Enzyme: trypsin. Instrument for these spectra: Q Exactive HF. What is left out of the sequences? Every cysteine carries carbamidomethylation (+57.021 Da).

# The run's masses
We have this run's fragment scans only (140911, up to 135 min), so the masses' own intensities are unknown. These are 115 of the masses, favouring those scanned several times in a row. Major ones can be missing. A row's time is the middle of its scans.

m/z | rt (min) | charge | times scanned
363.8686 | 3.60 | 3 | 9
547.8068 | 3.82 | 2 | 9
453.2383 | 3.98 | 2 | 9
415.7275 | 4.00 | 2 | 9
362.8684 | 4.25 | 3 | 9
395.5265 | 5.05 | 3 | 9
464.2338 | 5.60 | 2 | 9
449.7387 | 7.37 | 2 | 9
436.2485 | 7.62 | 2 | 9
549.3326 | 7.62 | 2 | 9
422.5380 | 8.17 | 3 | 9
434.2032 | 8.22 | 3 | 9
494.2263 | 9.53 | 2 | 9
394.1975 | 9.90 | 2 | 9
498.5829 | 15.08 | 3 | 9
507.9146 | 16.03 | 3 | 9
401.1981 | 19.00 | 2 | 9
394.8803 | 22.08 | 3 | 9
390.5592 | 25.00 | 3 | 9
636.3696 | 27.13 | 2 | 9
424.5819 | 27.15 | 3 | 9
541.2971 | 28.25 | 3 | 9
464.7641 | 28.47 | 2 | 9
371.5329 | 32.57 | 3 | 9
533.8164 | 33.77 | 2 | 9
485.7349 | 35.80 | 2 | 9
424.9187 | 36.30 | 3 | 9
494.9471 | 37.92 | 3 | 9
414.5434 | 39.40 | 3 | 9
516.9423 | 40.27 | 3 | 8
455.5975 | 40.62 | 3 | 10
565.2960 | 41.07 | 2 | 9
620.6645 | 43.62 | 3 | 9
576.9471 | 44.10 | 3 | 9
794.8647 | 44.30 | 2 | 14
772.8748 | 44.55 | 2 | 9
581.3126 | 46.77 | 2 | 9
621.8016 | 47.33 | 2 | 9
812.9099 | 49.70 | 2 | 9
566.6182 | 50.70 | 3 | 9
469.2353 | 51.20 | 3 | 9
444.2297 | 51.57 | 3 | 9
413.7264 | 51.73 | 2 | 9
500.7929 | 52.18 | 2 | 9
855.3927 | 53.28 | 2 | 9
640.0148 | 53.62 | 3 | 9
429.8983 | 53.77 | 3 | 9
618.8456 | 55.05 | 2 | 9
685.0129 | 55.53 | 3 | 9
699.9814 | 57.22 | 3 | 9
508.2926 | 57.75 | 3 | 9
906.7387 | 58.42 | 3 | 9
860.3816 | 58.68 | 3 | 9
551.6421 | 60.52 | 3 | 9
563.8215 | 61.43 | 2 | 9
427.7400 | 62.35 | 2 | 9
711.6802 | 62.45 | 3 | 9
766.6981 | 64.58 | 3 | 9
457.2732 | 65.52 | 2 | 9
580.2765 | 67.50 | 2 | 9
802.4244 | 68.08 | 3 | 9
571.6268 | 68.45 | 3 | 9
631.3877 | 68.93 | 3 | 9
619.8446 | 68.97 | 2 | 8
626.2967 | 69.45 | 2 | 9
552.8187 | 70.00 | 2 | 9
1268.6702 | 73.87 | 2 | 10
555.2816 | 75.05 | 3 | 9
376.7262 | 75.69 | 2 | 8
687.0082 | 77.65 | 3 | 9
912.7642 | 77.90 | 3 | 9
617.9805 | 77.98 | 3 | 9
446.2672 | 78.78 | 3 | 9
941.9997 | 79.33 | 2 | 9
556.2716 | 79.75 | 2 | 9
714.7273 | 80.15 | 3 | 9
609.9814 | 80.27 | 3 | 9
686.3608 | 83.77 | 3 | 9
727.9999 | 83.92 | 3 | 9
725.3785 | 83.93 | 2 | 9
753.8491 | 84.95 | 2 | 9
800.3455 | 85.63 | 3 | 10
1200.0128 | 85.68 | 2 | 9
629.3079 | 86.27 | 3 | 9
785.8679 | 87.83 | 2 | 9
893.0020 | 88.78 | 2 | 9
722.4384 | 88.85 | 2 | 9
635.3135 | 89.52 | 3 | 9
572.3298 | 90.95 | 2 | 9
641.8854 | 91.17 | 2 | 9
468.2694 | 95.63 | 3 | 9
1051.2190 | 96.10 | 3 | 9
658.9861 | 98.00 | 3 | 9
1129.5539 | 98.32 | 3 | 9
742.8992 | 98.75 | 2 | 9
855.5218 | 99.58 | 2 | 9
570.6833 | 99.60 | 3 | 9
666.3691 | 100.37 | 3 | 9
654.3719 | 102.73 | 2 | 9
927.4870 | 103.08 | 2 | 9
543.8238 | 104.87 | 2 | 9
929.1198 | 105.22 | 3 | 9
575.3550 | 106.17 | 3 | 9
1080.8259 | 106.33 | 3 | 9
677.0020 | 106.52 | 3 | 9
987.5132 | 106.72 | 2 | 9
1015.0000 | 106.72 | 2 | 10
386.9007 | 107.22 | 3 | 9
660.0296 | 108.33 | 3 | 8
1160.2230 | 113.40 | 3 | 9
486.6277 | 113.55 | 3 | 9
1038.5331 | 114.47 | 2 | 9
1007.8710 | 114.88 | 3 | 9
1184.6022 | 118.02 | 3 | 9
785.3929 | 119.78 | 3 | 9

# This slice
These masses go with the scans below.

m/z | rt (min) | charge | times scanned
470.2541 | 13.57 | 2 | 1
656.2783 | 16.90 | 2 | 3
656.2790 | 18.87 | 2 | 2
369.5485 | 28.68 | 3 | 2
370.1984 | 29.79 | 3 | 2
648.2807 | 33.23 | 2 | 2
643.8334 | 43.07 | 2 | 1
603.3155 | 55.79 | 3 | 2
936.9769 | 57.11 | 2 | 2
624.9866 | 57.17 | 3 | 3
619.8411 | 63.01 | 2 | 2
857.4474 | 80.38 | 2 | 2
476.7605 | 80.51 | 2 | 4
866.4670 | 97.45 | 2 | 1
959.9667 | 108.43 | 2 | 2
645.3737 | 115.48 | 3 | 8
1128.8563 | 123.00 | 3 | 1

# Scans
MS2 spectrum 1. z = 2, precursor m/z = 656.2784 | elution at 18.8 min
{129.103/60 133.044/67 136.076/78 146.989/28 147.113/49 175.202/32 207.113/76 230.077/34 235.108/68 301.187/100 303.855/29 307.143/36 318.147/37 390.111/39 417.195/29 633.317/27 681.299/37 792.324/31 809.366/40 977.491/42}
Annotated peaks:
147.11 y1+ +K
307.14 y2+ +C
681.30 y5+ +M[+15.9949]VQ
809.37 y6+ +Q
230.08 b2+ +DN
390.11 b3+ +C
129.10 y1-H2O+
417.20 y3-H2O+
792.32 y6-NH3+
133.04 immonium C(cam)
Sequence: DNCIQM[+15.9949]VQCK
Conf.: 0.99

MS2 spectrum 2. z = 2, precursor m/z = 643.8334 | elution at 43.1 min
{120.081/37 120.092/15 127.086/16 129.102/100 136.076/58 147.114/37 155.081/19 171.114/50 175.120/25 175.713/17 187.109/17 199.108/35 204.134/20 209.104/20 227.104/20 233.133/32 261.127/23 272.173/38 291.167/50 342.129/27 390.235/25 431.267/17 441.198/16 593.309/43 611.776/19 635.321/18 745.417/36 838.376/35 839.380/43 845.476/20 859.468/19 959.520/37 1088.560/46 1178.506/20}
Annotated peaks:
147.11 y1+ +K
204.13 y2+ +G
291.17 y3+ +S
390.24 y4+ +V
745.42 y7+ +QNI
959.52 y9+ +DV
1088.56 y10+ +E
593.31 y11++ +P
199.11 b2+ +TP
129.10 y1-H2O+
187.11 y2-NH3+
171.11 a2+
635.32 prec-NH3++
342.13 PED internal
441.20 PEDV internal
Sequence: TPEDVQNIVSGK
Conf.: 0.99

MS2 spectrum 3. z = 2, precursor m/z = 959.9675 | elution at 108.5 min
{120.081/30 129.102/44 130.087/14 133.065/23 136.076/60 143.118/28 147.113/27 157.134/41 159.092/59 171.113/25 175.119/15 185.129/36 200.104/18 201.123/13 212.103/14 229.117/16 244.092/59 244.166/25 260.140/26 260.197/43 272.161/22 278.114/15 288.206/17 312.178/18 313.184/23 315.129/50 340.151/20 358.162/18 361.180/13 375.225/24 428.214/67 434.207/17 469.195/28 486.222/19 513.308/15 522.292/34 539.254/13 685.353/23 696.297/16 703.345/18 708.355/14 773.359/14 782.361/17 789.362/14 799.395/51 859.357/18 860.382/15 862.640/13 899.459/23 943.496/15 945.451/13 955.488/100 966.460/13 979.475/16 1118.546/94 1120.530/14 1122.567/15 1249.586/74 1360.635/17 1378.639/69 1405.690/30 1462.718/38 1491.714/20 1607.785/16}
Annotated peaks: none
Sequence: no reliable match

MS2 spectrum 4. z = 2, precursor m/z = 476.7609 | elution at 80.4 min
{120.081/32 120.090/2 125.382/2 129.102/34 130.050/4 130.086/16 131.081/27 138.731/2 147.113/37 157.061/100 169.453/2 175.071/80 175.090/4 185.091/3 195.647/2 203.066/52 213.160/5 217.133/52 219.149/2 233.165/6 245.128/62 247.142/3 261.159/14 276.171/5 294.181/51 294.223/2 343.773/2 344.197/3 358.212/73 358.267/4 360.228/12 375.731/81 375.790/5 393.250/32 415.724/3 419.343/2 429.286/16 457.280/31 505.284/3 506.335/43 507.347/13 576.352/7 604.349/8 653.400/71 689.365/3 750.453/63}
Annotated peaks:
147.11 y1+ +K
294.18 y2+ +F
393.25 y3+ +V
506.34 y4+ +L
653.40 y5+ +F
750.45 y6+ +P
375.73 y6++
203.07 b2+ +SD
129.10 y1-H2O+
130.09 y1-NH3+
276.17 y2-H2O+
175.07 a2+
213.16 LV internal
217.13 PF-CO internal
219.15 VF-CO internal
233.17 FL-CO internal
245.13 PF internal
247.14 VF internal
261.16 FL internal
358.21 PFL internal
360.23 FLV internal
457.28 PFLV internal
604.35 PFLVF internal
120.08 immonium F
Sequence: SDPFLVFK
Conf.: 0.99

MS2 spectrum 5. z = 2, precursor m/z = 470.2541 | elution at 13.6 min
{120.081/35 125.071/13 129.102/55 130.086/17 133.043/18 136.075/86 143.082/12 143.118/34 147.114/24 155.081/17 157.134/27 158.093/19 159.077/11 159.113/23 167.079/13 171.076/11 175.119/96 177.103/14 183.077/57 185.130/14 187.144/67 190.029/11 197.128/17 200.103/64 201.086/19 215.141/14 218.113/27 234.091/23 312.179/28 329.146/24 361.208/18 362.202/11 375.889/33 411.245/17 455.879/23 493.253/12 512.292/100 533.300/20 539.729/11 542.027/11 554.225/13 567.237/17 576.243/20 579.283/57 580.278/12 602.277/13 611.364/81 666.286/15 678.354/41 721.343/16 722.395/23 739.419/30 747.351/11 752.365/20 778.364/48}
Annotated peaks:
175.12 y1+ +R
312.18 y2+ +H
411.25 y3+ +V
512.29 y4+ +T
611.36 y5+ +V
739.42 y6+ +Q
201.09 b2+ +[+42.0106]-SA
329.15 b3+ +Q
158.09 y1-NH3+
722.40 y6-NH3+
361.21 y6-H2O++
183.08 b2-H2O+
Sequence: [+42.0106]-SAQVTVHR
Conf.: 0.99

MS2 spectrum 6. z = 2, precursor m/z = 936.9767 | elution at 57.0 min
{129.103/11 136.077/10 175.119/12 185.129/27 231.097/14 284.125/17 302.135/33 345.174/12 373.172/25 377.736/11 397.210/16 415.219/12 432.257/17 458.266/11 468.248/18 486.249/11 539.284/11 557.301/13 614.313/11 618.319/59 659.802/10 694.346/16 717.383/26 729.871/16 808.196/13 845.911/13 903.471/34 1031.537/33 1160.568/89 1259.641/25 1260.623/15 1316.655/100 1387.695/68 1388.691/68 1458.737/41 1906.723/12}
Annotated peaks:
175.12 y1+ +R
432.26 y3+ +KE
618.32 y5+ +GE
717.38 y6+ +V
903.47 y7+ +W
1031.54 y8+ +Q
1160.57 y9+ +E
1259.64 y10+ +V
1316.66 y11+ +G
1387.70 y12+ +A
694.35 y12++
1458.74 y13+ +A
729.87 y13++
185.13 b2+ +LA
415.22 b4+ +TE
486.25 b5+ +A
557.30 b6+ +A
614.31 b7+ +G
397.21 b4-H2O+
468.25 b5-H2O+
539.28 b6-H2O+
231.10 TE internal
284.13 ATE-H2O internal
302.14 ATE internal
373.17 ATEA internal
1388.69 y12+ 13C
Sequence: LATEAAGVEQWVGEKER
Conf.: 0.99

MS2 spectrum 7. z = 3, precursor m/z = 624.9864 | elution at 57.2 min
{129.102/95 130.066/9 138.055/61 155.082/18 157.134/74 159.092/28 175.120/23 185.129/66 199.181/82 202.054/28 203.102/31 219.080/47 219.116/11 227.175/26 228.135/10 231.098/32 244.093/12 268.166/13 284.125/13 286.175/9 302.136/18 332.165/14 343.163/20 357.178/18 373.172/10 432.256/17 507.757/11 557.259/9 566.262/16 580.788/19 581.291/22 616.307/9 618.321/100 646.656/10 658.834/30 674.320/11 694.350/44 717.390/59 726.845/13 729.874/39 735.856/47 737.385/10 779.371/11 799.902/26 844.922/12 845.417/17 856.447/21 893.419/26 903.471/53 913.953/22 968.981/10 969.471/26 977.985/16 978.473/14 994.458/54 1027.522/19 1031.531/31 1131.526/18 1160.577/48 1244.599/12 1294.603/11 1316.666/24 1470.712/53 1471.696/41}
The same neutral mass as scan 6, at another charge and at about the same time. The peaks in common include scan 6's y5+, y6+, y7+, y8+, y9+, y11+, y12++ and y13++.
Annotated peaks:
175.12 y1+ +R
432.26 y3+ +KE
618.32 y5+ +GE
717.39 y6+ +V
903.47 y7+ +W
1031.53 y8+ +Q
1160.58 y9+ +E
580.79 y9++
1316.67 y11+ +GV
658.83 y11++
694.35 y12++ +A
729.87 y13++ +A
844.92 y15++ +TE
185.13 b2+ +LA
286.18 b3+ +T
507.76 y8-NH3++
268.17 b3-H2O+
157.13 a2+
228.14 AGV internal
284.13 ATE-H2O internal
302.14 ATE internal
357.18 VEQ internal
373.17 ATEA internal
159.09 immonium W
581.29 y9++ 13C
845.42 y15++ 13C
Sequence: LATEAAGVEQWVGEKER
Conf.: 0.99

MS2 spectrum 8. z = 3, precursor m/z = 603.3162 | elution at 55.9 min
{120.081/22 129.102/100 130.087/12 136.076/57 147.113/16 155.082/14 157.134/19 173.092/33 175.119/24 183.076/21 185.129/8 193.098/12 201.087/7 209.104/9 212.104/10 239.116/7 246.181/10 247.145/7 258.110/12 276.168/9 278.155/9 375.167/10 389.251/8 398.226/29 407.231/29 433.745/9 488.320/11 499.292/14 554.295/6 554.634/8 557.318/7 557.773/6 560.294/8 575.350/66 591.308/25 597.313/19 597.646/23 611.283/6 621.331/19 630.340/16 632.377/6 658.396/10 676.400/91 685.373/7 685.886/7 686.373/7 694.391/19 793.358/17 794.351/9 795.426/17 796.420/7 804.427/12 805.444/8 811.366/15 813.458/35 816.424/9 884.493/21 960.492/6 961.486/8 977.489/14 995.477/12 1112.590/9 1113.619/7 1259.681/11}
Annotated peaks:
175.12 y1+ +R
276.17 y2+ +T
389.25 y3+ +L
488.32 y4+ +V
575.35 y5+ +S
676.40 y6+ +T
813.46 y7+ +H
407.23 y7++
884.49 y8+ +A
499.29 y9++ +I
1112.59 y10+ +D
1259.68 y11+ +F
630.34 y11++
694.39 y12++ +K
804.43 y14++ +GY
201.09 b2+ +EA
258.11 b3+ +G
811.37 b7+
995.48 b9+ +IA
658.40 y6-H2O+
796.42 y7-NH3+
398.23 y7-H2O++
433.75 y8-H2O++
621.33 y11-H2O++
685.37 y12-H2O++
685.89 y12-NH3++
795.43 y14-H2O++
183.08 b2-H2O+
793.36 b7-H2O+
794.35 b7-NH3+
977.49 b9-H2O+
557.77 b10-H2O++
173.09 a2+
597.31 prec-H2O+++
597.65 prec-NH3+++
157.13 IA-CO internal
185.13 IA internal
209.10 AH internal
239.12 HT internal
120.08 immonium F
136.08 immonium Y
Sequence: EAGYKFDIAHTSVLTR
Conf.: 0.99

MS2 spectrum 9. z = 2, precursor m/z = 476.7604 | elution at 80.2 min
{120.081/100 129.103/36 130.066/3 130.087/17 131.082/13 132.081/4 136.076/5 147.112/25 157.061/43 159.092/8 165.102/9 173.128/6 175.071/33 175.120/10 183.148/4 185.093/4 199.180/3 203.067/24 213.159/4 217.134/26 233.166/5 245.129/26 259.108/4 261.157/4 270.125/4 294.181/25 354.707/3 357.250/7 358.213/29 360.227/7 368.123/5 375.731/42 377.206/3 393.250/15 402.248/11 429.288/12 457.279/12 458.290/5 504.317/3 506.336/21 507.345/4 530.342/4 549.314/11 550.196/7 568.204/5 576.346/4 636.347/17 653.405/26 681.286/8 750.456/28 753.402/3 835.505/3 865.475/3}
The same precursor as scan 4 and at about the same time. The peaks in common include scan 4's b2+, y1+, y2+, y3+, y4+, y5+, y6+ and y6++.
Annotated peaks:
147.11 y1+ +K
294.18 y2+ +F
393.25 y3+ +V
506.34 y4+ +L
653.41 y5+ +F
750.46 y6+ +P
375.73 y6++
865.48 y7+ +D
203.07 b2+ +SD
129.10 y1-H2O+
130.09 y1-NH3+
175.07 a2+
213.16 LV internal
217.13 PF-CO internal
245.13 PF internal
358.21 PFL internal
360.23 FLV internal
457.28 PFLV internal
120.08 immonium F
Sequence: SDPFLVFK
Conf.: 0.99

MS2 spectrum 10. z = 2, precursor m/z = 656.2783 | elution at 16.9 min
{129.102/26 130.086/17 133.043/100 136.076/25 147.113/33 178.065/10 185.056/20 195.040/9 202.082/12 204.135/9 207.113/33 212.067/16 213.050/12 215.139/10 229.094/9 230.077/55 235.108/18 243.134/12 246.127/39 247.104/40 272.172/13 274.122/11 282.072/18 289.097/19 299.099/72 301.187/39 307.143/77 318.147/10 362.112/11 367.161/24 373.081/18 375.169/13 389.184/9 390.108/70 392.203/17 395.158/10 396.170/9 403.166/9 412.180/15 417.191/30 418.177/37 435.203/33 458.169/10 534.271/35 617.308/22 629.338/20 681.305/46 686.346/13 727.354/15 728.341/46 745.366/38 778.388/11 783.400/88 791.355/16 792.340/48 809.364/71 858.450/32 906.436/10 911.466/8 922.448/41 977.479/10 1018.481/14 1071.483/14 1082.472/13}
Same precursor as scan 1, but 2 min earlier. The peaks in common include scan 1's b2+, b3+, y1+, y2+, y5+ and y6+.
Annotated peaks:
147.11 y1+ +K
307.14 y2+ +C
435.20 y3+ +Q
534.27 y4+ +V
681.31 y5+ +M[+15.9949]
809.36 y6+ +Q
922.45 y7+ +I
1082.47 y8+ +C
230.08 b2+ +DN
390.11 b3+ +C
129.10 y1-H2O+
130.09 y1-NH3+
417.19 y3-H2O+
418.18 y3-NH3+
617.31 y5-CH4SO+
745.37 y6-CH4SO+
792.34 y6-NH3+
858.45 y7-CH4SO+
1018.48 y8-CH4SO+
212.07 b2-H2O+
213.05 b2-NH3+
373.08 b3-NH3+
202.08 a2+
362.11 a3+
375.17 QM[+15.9949]V internal
389.18 IQM[+15.9949] internal
133.04 immonium C(cam)
Sequence: DNCIQM[+15.9949]VQCK
Conf.: 0.99

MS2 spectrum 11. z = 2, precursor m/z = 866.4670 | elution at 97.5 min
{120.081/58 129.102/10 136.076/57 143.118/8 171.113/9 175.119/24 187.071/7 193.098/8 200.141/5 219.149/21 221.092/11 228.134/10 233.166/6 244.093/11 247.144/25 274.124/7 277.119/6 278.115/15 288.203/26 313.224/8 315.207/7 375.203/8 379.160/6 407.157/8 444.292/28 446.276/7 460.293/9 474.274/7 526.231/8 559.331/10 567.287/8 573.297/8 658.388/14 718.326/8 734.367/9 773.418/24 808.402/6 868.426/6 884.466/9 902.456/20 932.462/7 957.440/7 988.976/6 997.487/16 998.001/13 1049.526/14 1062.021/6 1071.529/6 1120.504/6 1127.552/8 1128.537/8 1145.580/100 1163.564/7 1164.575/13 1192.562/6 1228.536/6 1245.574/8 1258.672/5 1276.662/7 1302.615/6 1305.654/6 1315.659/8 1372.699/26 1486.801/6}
Annotated peaks:
175.12 y1+ +R
288.20 y2+ +L
734.37 y6+
1145.58 y10+
573.30 y10++
1258.67 y11+ +L
1315.66 y12+ +G
1372.70 y13+ +G
247.14 b2+ +VF
474.27 b5+ +LGG
1127.55 y10-H2O+
1128.54 y10-NH3+
219.15 a2+
446.28 a5+
228.13 LGG internal
375.20 FLGG internal
120.08 immonium F
Sequence: VFLGGLPSNLTETDLR
Conf.: 0.99

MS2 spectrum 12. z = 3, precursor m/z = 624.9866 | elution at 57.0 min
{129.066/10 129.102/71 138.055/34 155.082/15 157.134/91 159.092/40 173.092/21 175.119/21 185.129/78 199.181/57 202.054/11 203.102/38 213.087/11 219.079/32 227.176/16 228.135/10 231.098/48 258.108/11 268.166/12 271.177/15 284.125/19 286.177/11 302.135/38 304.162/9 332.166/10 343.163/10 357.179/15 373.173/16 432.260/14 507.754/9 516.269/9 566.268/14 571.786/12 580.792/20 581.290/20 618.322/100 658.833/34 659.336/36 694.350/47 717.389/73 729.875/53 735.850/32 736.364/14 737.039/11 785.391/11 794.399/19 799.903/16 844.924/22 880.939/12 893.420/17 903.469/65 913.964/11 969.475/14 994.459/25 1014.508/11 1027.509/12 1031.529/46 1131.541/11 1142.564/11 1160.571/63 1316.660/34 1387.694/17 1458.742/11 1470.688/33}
The same precursor as scan 7 and at about the same time. The peaks in common include that scan's y8+, y9+, y9++, y11+, y11++, y12++, y13++ and y15++.
Annotated peaks:
175.12 y1+ +R
304.16 y2+ +E
432.26 y3+ +K
618.32 y5+ +GE
717.39 y6+ +V
903.47 y7+ +W
1031.53 y8+ +Q
516.27 y8++
1160.57 y9+ +E
580.79 y9++
1316.66 y11+ +GV
658.83 y11++
1387.69 y12+ +A
694.35 y12++
1458.74 y13+ +A
729.88 y13++
794.40 y14++ +E
844.92 y15++ +T
185.13 b2+ +LA
286.18 b3+ +T
785.39 b15++
1014.51 y8-NH3+
507.75 y8-NH3++
1142.56 y9-H2O+
571.79 y9-H2O++
268.17 b3-H2O+
157.13 a2+
129.07 AG internal
155.08 AT-H2O internal
173.09 AT internal
203.10 TE-CO internal
213.09 TE-H2O internal
228.14 AGV internal
231.10 TE internal
258.11 EQ internal
284.13 ATE-H2O internal
302.14 ATE internal
357.18 VEQ internal
373.17 ATEA internal
159.09 immonium W
581.29 y9++ 13C
659.34 y11++ 13C
Sequence: LATEAAGVEQWVGEKER
Conf.: 0.99

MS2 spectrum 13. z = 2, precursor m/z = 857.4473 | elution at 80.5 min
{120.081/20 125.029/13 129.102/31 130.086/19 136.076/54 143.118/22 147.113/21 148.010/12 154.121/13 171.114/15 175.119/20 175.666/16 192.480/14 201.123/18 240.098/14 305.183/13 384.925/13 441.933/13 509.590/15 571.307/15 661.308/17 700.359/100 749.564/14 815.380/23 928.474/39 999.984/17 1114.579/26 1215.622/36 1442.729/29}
Annotated peaks: none
Sequence: no peptide assigned

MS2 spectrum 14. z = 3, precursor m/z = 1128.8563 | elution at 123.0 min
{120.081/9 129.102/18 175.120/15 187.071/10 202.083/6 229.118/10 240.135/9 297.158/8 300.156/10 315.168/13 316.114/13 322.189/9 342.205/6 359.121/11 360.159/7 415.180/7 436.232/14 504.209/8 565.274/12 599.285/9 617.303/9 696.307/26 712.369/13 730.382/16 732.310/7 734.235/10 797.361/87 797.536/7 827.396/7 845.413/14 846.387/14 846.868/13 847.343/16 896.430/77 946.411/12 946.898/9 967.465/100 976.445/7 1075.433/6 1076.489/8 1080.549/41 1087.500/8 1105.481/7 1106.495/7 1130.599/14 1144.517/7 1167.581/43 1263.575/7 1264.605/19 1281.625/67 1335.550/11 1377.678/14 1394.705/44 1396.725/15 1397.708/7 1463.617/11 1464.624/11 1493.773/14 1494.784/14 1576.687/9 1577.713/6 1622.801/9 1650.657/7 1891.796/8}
Annotated peaks:
175.12 y1+ +R
322.19 y2+ +F
436.23 y3+ +N
565.27 y4+ +E
696.31 y5+ +M
797.36 y6+ +T
896.43 y7+ +V
967.47 y8+ +A
1080.55 y9+ +L
1167.58 y10+ +S
1281.63 y11+ +N
1394.71 y12+ +L
1493.77 y13+ +V
1622.80 y14+ +E
504.21 b4+
617.30 b5+ +L
730.38 b6+ +I
845.41 b7+ +D
976.45 b8+ +M
1105.48 b9+ +E
1335.55 b11+ +DD
1463.62 b12+ +Q
732.31 b12++
1576.69 b13+ +I
1891.80 b16+ +DAE
946.41 b16++
1264.61 y11-NH3+
1377.68 y12-NH3+
240.14 b2-H2O+
599.29 b5-H2O+
712.37 b6-H2O+
827.40 b7-H2O+
1087.50 b9-H2O+
1144.52 b20-NH3++
187.07 DA internal
202.08 NS internal
229.12 DL internal
297.16 LNS-H2O internal
300.16 IDA internal
315.17 LNS internal
316.11 DAE internal
342.21 DLI internal
359.12 DDQ internal
360.16 MDL internal
415.18 DAEV internal
120.08 immonium F
1464.62 b12+ 13C
1494.78 y13+ 13C
Sequence: EKMDLIDMEDDQIDAEVLNSLAVTMENFR
Conf.: 0.99

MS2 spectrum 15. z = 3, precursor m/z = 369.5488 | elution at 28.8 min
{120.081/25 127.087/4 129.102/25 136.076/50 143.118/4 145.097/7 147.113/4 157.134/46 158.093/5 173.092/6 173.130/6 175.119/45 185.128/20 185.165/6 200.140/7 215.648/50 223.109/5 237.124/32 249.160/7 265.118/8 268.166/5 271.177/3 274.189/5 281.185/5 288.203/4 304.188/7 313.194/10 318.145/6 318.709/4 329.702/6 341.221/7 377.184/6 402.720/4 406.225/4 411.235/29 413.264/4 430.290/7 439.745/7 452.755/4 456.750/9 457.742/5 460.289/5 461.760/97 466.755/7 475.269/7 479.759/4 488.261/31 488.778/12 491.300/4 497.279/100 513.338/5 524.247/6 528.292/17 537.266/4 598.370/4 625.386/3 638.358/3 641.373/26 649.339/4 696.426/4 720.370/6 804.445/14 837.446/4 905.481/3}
Annotated peaks:
175.12 y1+ +R
274.19 y2+ +V
430.29 y3+ +R
215.65 y3++
329.70 y5++ +ID
411.24 y6++ +Y
461.76 y7++ +T
497.28 y8++ +A
185.13 b2+ +LA
158.09 y1-NH3+
413.26 y3-NH3+
528.29 y4-NH3+
641.37 y5-NH3+
804.45 y6-NH3+
402.72 y6-NH3++
905.48 y7-NH3+
452.76 y7-H2O++
268.17 b3-H2O+
157.13 a2+
145.10 AT-CO internal
173.09 AT internal
237.12 TY-CO internal
265.12 TY internal
136.08 immonium Y
Sequence: LATYIDRVR
Conf.: 0.99

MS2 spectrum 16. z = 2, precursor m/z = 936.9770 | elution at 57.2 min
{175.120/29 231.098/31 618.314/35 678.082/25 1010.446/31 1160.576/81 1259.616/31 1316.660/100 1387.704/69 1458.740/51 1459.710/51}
Same precursor as scan 6 and at about the same time. The peaks in common include scan 6's y1+, y9+, y11+, y12+ and y13+.
Annotated peaks:
175.12 y1+ +R
1160.58 y9+
1316.66 y11+ +GV
1387.70 y12+ +A
1458.74 y13+ +A
231.10 TE internal
Sequence: LATEAAGVEQWVGEKER
Conf.: 0.90

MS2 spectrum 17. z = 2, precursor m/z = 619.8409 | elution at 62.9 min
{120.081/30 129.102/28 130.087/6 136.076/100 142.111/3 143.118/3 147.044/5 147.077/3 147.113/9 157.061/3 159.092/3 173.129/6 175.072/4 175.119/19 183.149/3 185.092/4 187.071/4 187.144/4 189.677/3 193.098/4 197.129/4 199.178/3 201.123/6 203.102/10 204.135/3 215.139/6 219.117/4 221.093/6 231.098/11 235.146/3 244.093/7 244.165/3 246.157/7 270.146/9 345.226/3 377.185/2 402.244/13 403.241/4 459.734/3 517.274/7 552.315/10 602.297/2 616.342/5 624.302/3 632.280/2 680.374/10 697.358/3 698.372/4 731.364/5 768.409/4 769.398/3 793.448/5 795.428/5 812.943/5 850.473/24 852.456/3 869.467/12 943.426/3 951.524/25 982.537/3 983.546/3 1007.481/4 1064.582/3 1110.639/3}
Annotated peaks:
175.12 y1+ +R
552.32 y4+ +YTL
680.37 y5+ +Q
793.45 y6+ +L
850.47 y7+ +G
951.52 y8+ +T
175.07 b2+ +SS
1064.58 b10+
157.06 b2-H2O+
270.15 b3-H2O+
147.08 a2+
173.13 SL-CO internal
187.14 LT-CO internal
197.13 LT-H2O internal
201.12 SL internal
215.14 LT internal
136.08 immonium Y
Sequence: SSLTGLQYTLR
Conf.: 0.99

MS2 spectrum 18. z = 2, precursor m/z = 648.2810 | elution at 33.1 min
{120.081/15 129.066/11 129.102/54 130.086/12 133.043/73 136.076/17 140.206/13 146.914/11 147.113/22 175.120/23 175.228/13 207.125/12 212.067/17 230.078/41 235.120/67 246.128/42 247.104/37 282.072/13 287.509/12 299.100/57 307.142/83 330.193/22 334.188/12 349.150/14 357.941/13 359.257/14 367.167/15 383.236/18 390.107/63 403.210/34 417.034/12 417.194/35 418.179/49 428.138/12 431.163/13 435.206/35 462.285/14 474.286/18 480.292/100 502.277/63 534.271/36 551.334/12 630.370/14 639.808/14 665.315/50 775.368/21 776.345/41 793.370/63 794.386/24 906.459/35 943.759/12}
Against scan 10, the neutral mass is about 15.99 Da lighter. Recurring here: scan 10's b2+, b3+, y1+, y2+, y3+ and y4+. Moved by the same mass: scan 10's y5+ to 665.32, y6+ to 793.37, y7+ to 906.46.
Annotated peaks:
147.11 y1+ +K
307.14 y2+ +C
435.21 y3+ +Q
534.27 y4+ +V
665.32 y5+ +M
793.37 y6+ +Q
906.46 y7+ +I
230.08 b2+ +DN
390.11 b3+ +C
129.10 y1-H2O+
130.09 y1-NH3+
417.19 y3-H2O+
418.18 y3-NH3+
776.35 y6-NH3+
212.07 b2-H2O+
133.04 immonium C(cam)
Sequence: DNCIQMVQCK
Conf.: 0.99

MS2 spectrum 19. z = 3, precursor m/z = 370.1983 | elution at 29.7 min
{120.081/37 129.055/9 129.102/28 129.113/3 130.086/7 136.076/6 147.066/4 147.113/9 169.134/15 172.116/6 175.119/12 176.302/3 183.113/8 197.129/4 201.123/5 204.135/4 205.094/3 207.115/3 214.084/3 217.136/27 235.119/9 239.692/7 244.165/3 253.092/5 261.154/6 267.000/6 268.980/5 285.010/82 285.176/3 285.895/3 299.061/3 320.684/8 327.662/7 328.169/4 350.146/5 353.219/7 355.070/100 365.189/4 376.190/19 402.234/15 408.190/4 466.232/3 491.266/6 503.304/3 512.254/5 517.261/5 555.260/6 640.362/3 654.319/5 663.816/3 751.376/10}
Annotated peaks:
147.11 y1+ +K
204.14 y2+ +G
402.23 y4+ +PT
517.26 y5+ +D
654.32 y6+ +H
327.66 y6++
751.38 y7+ +P
376.19 y7++
129.10 y1-H2O+
130.09 y1-NH3+
217.14 a2+
Sequence: IMLPHDPTGK
Conf.: 0.99

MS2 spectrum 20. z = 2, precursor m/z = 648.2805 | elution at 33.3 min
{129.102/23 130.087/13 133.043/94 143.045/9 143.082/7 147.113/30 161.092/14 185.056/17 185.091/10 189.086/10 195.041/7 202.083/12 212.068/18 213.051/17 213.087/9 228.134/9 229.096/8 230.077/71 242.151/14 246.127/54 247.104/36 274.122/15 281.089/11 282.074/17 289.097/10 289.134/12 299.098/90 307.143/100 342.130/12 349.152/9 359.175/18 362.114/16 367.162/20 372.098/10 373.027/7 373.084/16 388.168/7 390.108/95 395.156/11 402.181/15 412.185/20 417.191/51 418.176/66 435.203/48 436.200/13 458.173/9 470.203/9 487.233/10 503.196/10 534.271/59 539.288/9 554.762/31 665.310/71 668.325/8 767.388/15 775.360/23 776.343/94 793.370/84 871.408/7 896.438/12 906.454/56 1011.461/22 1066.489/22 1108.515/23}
Same precursor as scan 18 and at about the same time. The peaks in common include that scan's b3+, y1+, y2+, y3+, y4+, y5+, y6+ and y7+.
Annotated peaks:
147.11 y1+ +K
307.14 y2+ +C
435.20 y3+ +Q
534.27 y4+ +V
665.31 y5+ +M
793.37 y6+ +Q
906.45 y7+ +I
1066.49 y8+ +C
230.08 b2+ +DN
390.11 b3+ +C
503.20 b4+ +I
129.10 y1-H2O+
130.09 y1-NH3+
289.13 y2-H2O+
417.19 y3-H2O+
418.18 y3-NH3+
776.34 y6-NH3+
212.07 b2-H2O+
213.05 b2-NH3+
372.10 b3-H2O+
373.08 b3-NH3+
202.08 a2+
362.11 a3+
228.13 VQ internal
242.15 IQ internal
246.13 CI-CO internal
274.12 CI internal
289.10 QC internal
359.18 QMV internal
388.17 NCI internal
402.18 CIQ internal
487.23 QMVQ internal
133.04 immonium C(cam)
Sequence: DNCIQMVQCK
Conf.: 0.99

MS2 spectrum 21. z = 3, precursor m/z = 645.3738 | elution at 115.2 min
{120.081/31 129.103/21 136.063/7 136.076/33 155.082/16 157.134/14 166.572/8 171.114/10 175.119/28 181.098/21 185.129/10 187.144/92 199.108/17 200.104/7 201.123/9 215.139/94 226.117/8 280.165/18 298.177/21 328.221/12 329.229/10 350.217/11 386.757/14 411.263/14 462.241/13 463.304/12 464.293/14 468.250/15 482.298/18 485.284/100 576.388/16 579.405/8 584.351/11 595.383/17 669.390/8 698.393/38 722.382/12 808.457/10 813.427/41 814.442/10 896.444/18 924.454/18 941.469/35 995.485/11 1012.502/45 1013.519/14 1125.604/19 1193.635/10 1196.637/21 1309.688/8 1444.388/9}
Annotated peaks:
175.12 y1+ +R
485.28 y4+ +PNV
584.35 y5+ +V
698.39 y6+ +N
813.43 y7+ +D
941.47 y8+ +Q
1012.50 y9+ +A
1125.60 y10+ +L
1196.64 y11+ +A
215.14 b2+ +TL
328.22 b3+ +L
468.25 y4-NH3+
924.45 y8-NH3+
462.24 y8-H2O++
995.49 y9-NH3+
187.14 a2+
157.13 LA-CO internal
171.11 PT-CO internal
181.10 PT-H2O internal
185.13 LA internal
199.11 PT internal
200.10 AQ internal
201.12 TV internal
280.17 PTV-H2O internal
298.18 PTV internal
411.26 LPTV internal
482.30 PTVLA internal
595.38 PTVLAL internal
Sequence: TLLPTVLALAQDNVPNVR
Conf.: 0.99
Another precursor seems to contribute: HVLIILTDMSSYAEALR (3+), giving b3+ 350.22, b4+ 463.30, b5+ 576.39, y6+ 722.38, y8+ 896.44

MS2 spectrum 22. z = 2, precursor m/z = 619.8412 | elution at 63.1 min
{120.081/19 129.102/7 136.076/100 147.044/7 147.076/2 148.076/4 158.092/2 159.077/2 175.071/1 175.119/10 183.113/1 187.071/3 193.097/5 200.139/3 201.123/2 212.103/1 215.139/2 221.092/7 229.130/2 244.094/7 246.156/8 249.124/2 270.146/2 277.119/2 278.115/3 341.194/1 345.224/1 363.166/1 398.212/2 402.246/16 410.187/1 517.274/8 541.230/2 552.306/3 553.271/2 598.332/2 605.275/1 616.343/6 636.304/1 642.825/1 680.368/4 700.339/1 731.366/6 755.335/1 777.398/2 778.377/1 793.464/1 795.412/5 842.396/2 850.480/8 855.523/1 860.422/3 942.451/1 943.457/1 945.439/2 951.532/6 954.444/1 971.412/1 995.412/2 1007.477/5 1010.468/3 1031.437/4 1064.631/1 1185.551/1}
The same precursor as scan 17 and at about the same time. The peaks in common include scan 17's b2+, y1+, y4+, y5+, y6+, y7+ and y8+.
Annotated peaks:
175.12 y1+ +R
552.31 y4+ +YTL
680.37 y5+ +Q
793.46 y6+ +L
850.48 y7+ +G
951.53 y8+ +T
1064.63 y9+ +L
175.07 b2+ +SS
158.09 y1-NH3+
270.15 b3-H2O+
147.08 a2+
159.08 TG internal
183.11 SL-H2O internal
201.12 SL internal
215.14 LT internal
136.08 immonium Y
Sequence: SSLTGLQYTLR
Conf.: 0.99

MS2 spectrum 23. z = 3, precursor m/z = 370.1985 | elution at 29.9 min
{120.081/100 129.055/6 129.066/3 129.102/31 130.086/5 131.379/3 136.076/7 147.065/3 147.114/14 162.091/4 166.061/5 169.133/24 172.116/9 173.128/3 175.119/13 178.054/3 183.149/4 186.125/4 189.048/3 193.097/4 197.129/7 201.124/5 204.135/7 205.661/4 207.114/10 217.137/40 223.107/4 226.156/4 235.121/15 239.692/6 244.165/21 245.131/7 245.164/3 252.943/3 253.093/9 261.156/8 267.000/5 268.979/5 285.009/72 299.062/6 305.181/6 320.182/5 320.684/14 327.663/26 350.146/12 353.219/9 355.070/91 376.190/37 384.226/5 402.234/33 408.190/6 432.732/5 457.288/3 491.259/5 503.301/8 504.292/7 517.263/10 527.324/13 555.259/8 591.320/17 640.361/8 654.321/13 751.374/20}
The same precursor as scan 19 and at about the same time. The peaks in common include scan 19's y1+, y2+, y4+, y5+, y6+, y6++, y7+ and y7++.
Annotated peaks:
147.11 y1+ +K
204.14 y2+ +G
305.18 y3+ +T
402.23 y4+ +P
517.26 y5+ +D
654.32 y6+ +H
327.66 y6++
751.37 y7+ +P
376.19 y7++
432.73 y8++ +L
245.13 b2+ +IM
129.10 y1-H2O+
130.09 y1-NH3+
186.13 y2-H2O+
384.23 y4-H2O+
217.14 a2+
350.15 PHD internal
Sequence: IMLPHDPTGK
Conf.: 0.99

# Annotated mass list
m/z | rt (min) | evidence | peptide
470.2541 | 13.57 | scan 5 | [+42.0106]-SAQVTVHR
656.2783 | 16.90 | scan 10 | DNCIQM[+15.9949]VQCK
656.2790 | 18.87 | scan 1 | DNCIQM[+15.9949]VQCK
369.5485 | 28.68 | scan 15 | LATYIDRVR
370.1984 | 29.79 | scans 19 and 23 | IMLPHDPTGK
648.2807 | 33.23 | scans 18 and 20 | DNCIQMVQCK
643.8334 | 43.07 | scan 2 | TPEDVQNIVSGK
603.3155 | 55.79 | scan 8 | EAGYKFDIAHTSVLTR
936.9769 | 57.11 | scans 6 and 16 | LATEAAGVEQWVGEKER
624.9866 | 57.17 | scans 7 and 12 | LATEAAGVEQWVGEKER
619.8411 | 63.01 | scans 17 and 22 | SSLTGLQYTLR
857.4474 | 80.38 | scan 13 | not assigned
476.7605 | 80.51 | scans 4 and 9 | SDPFLVFK
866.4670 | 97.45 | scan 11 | VFLGGLPSNLTETDLR
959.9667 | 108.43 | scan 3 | not assigned
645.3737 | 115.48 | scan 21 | TLLPTVLALAQDNVPNVR
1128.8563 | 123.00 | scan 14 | EKMDLIDMEDDQIDAEVLNSLAVTMENFR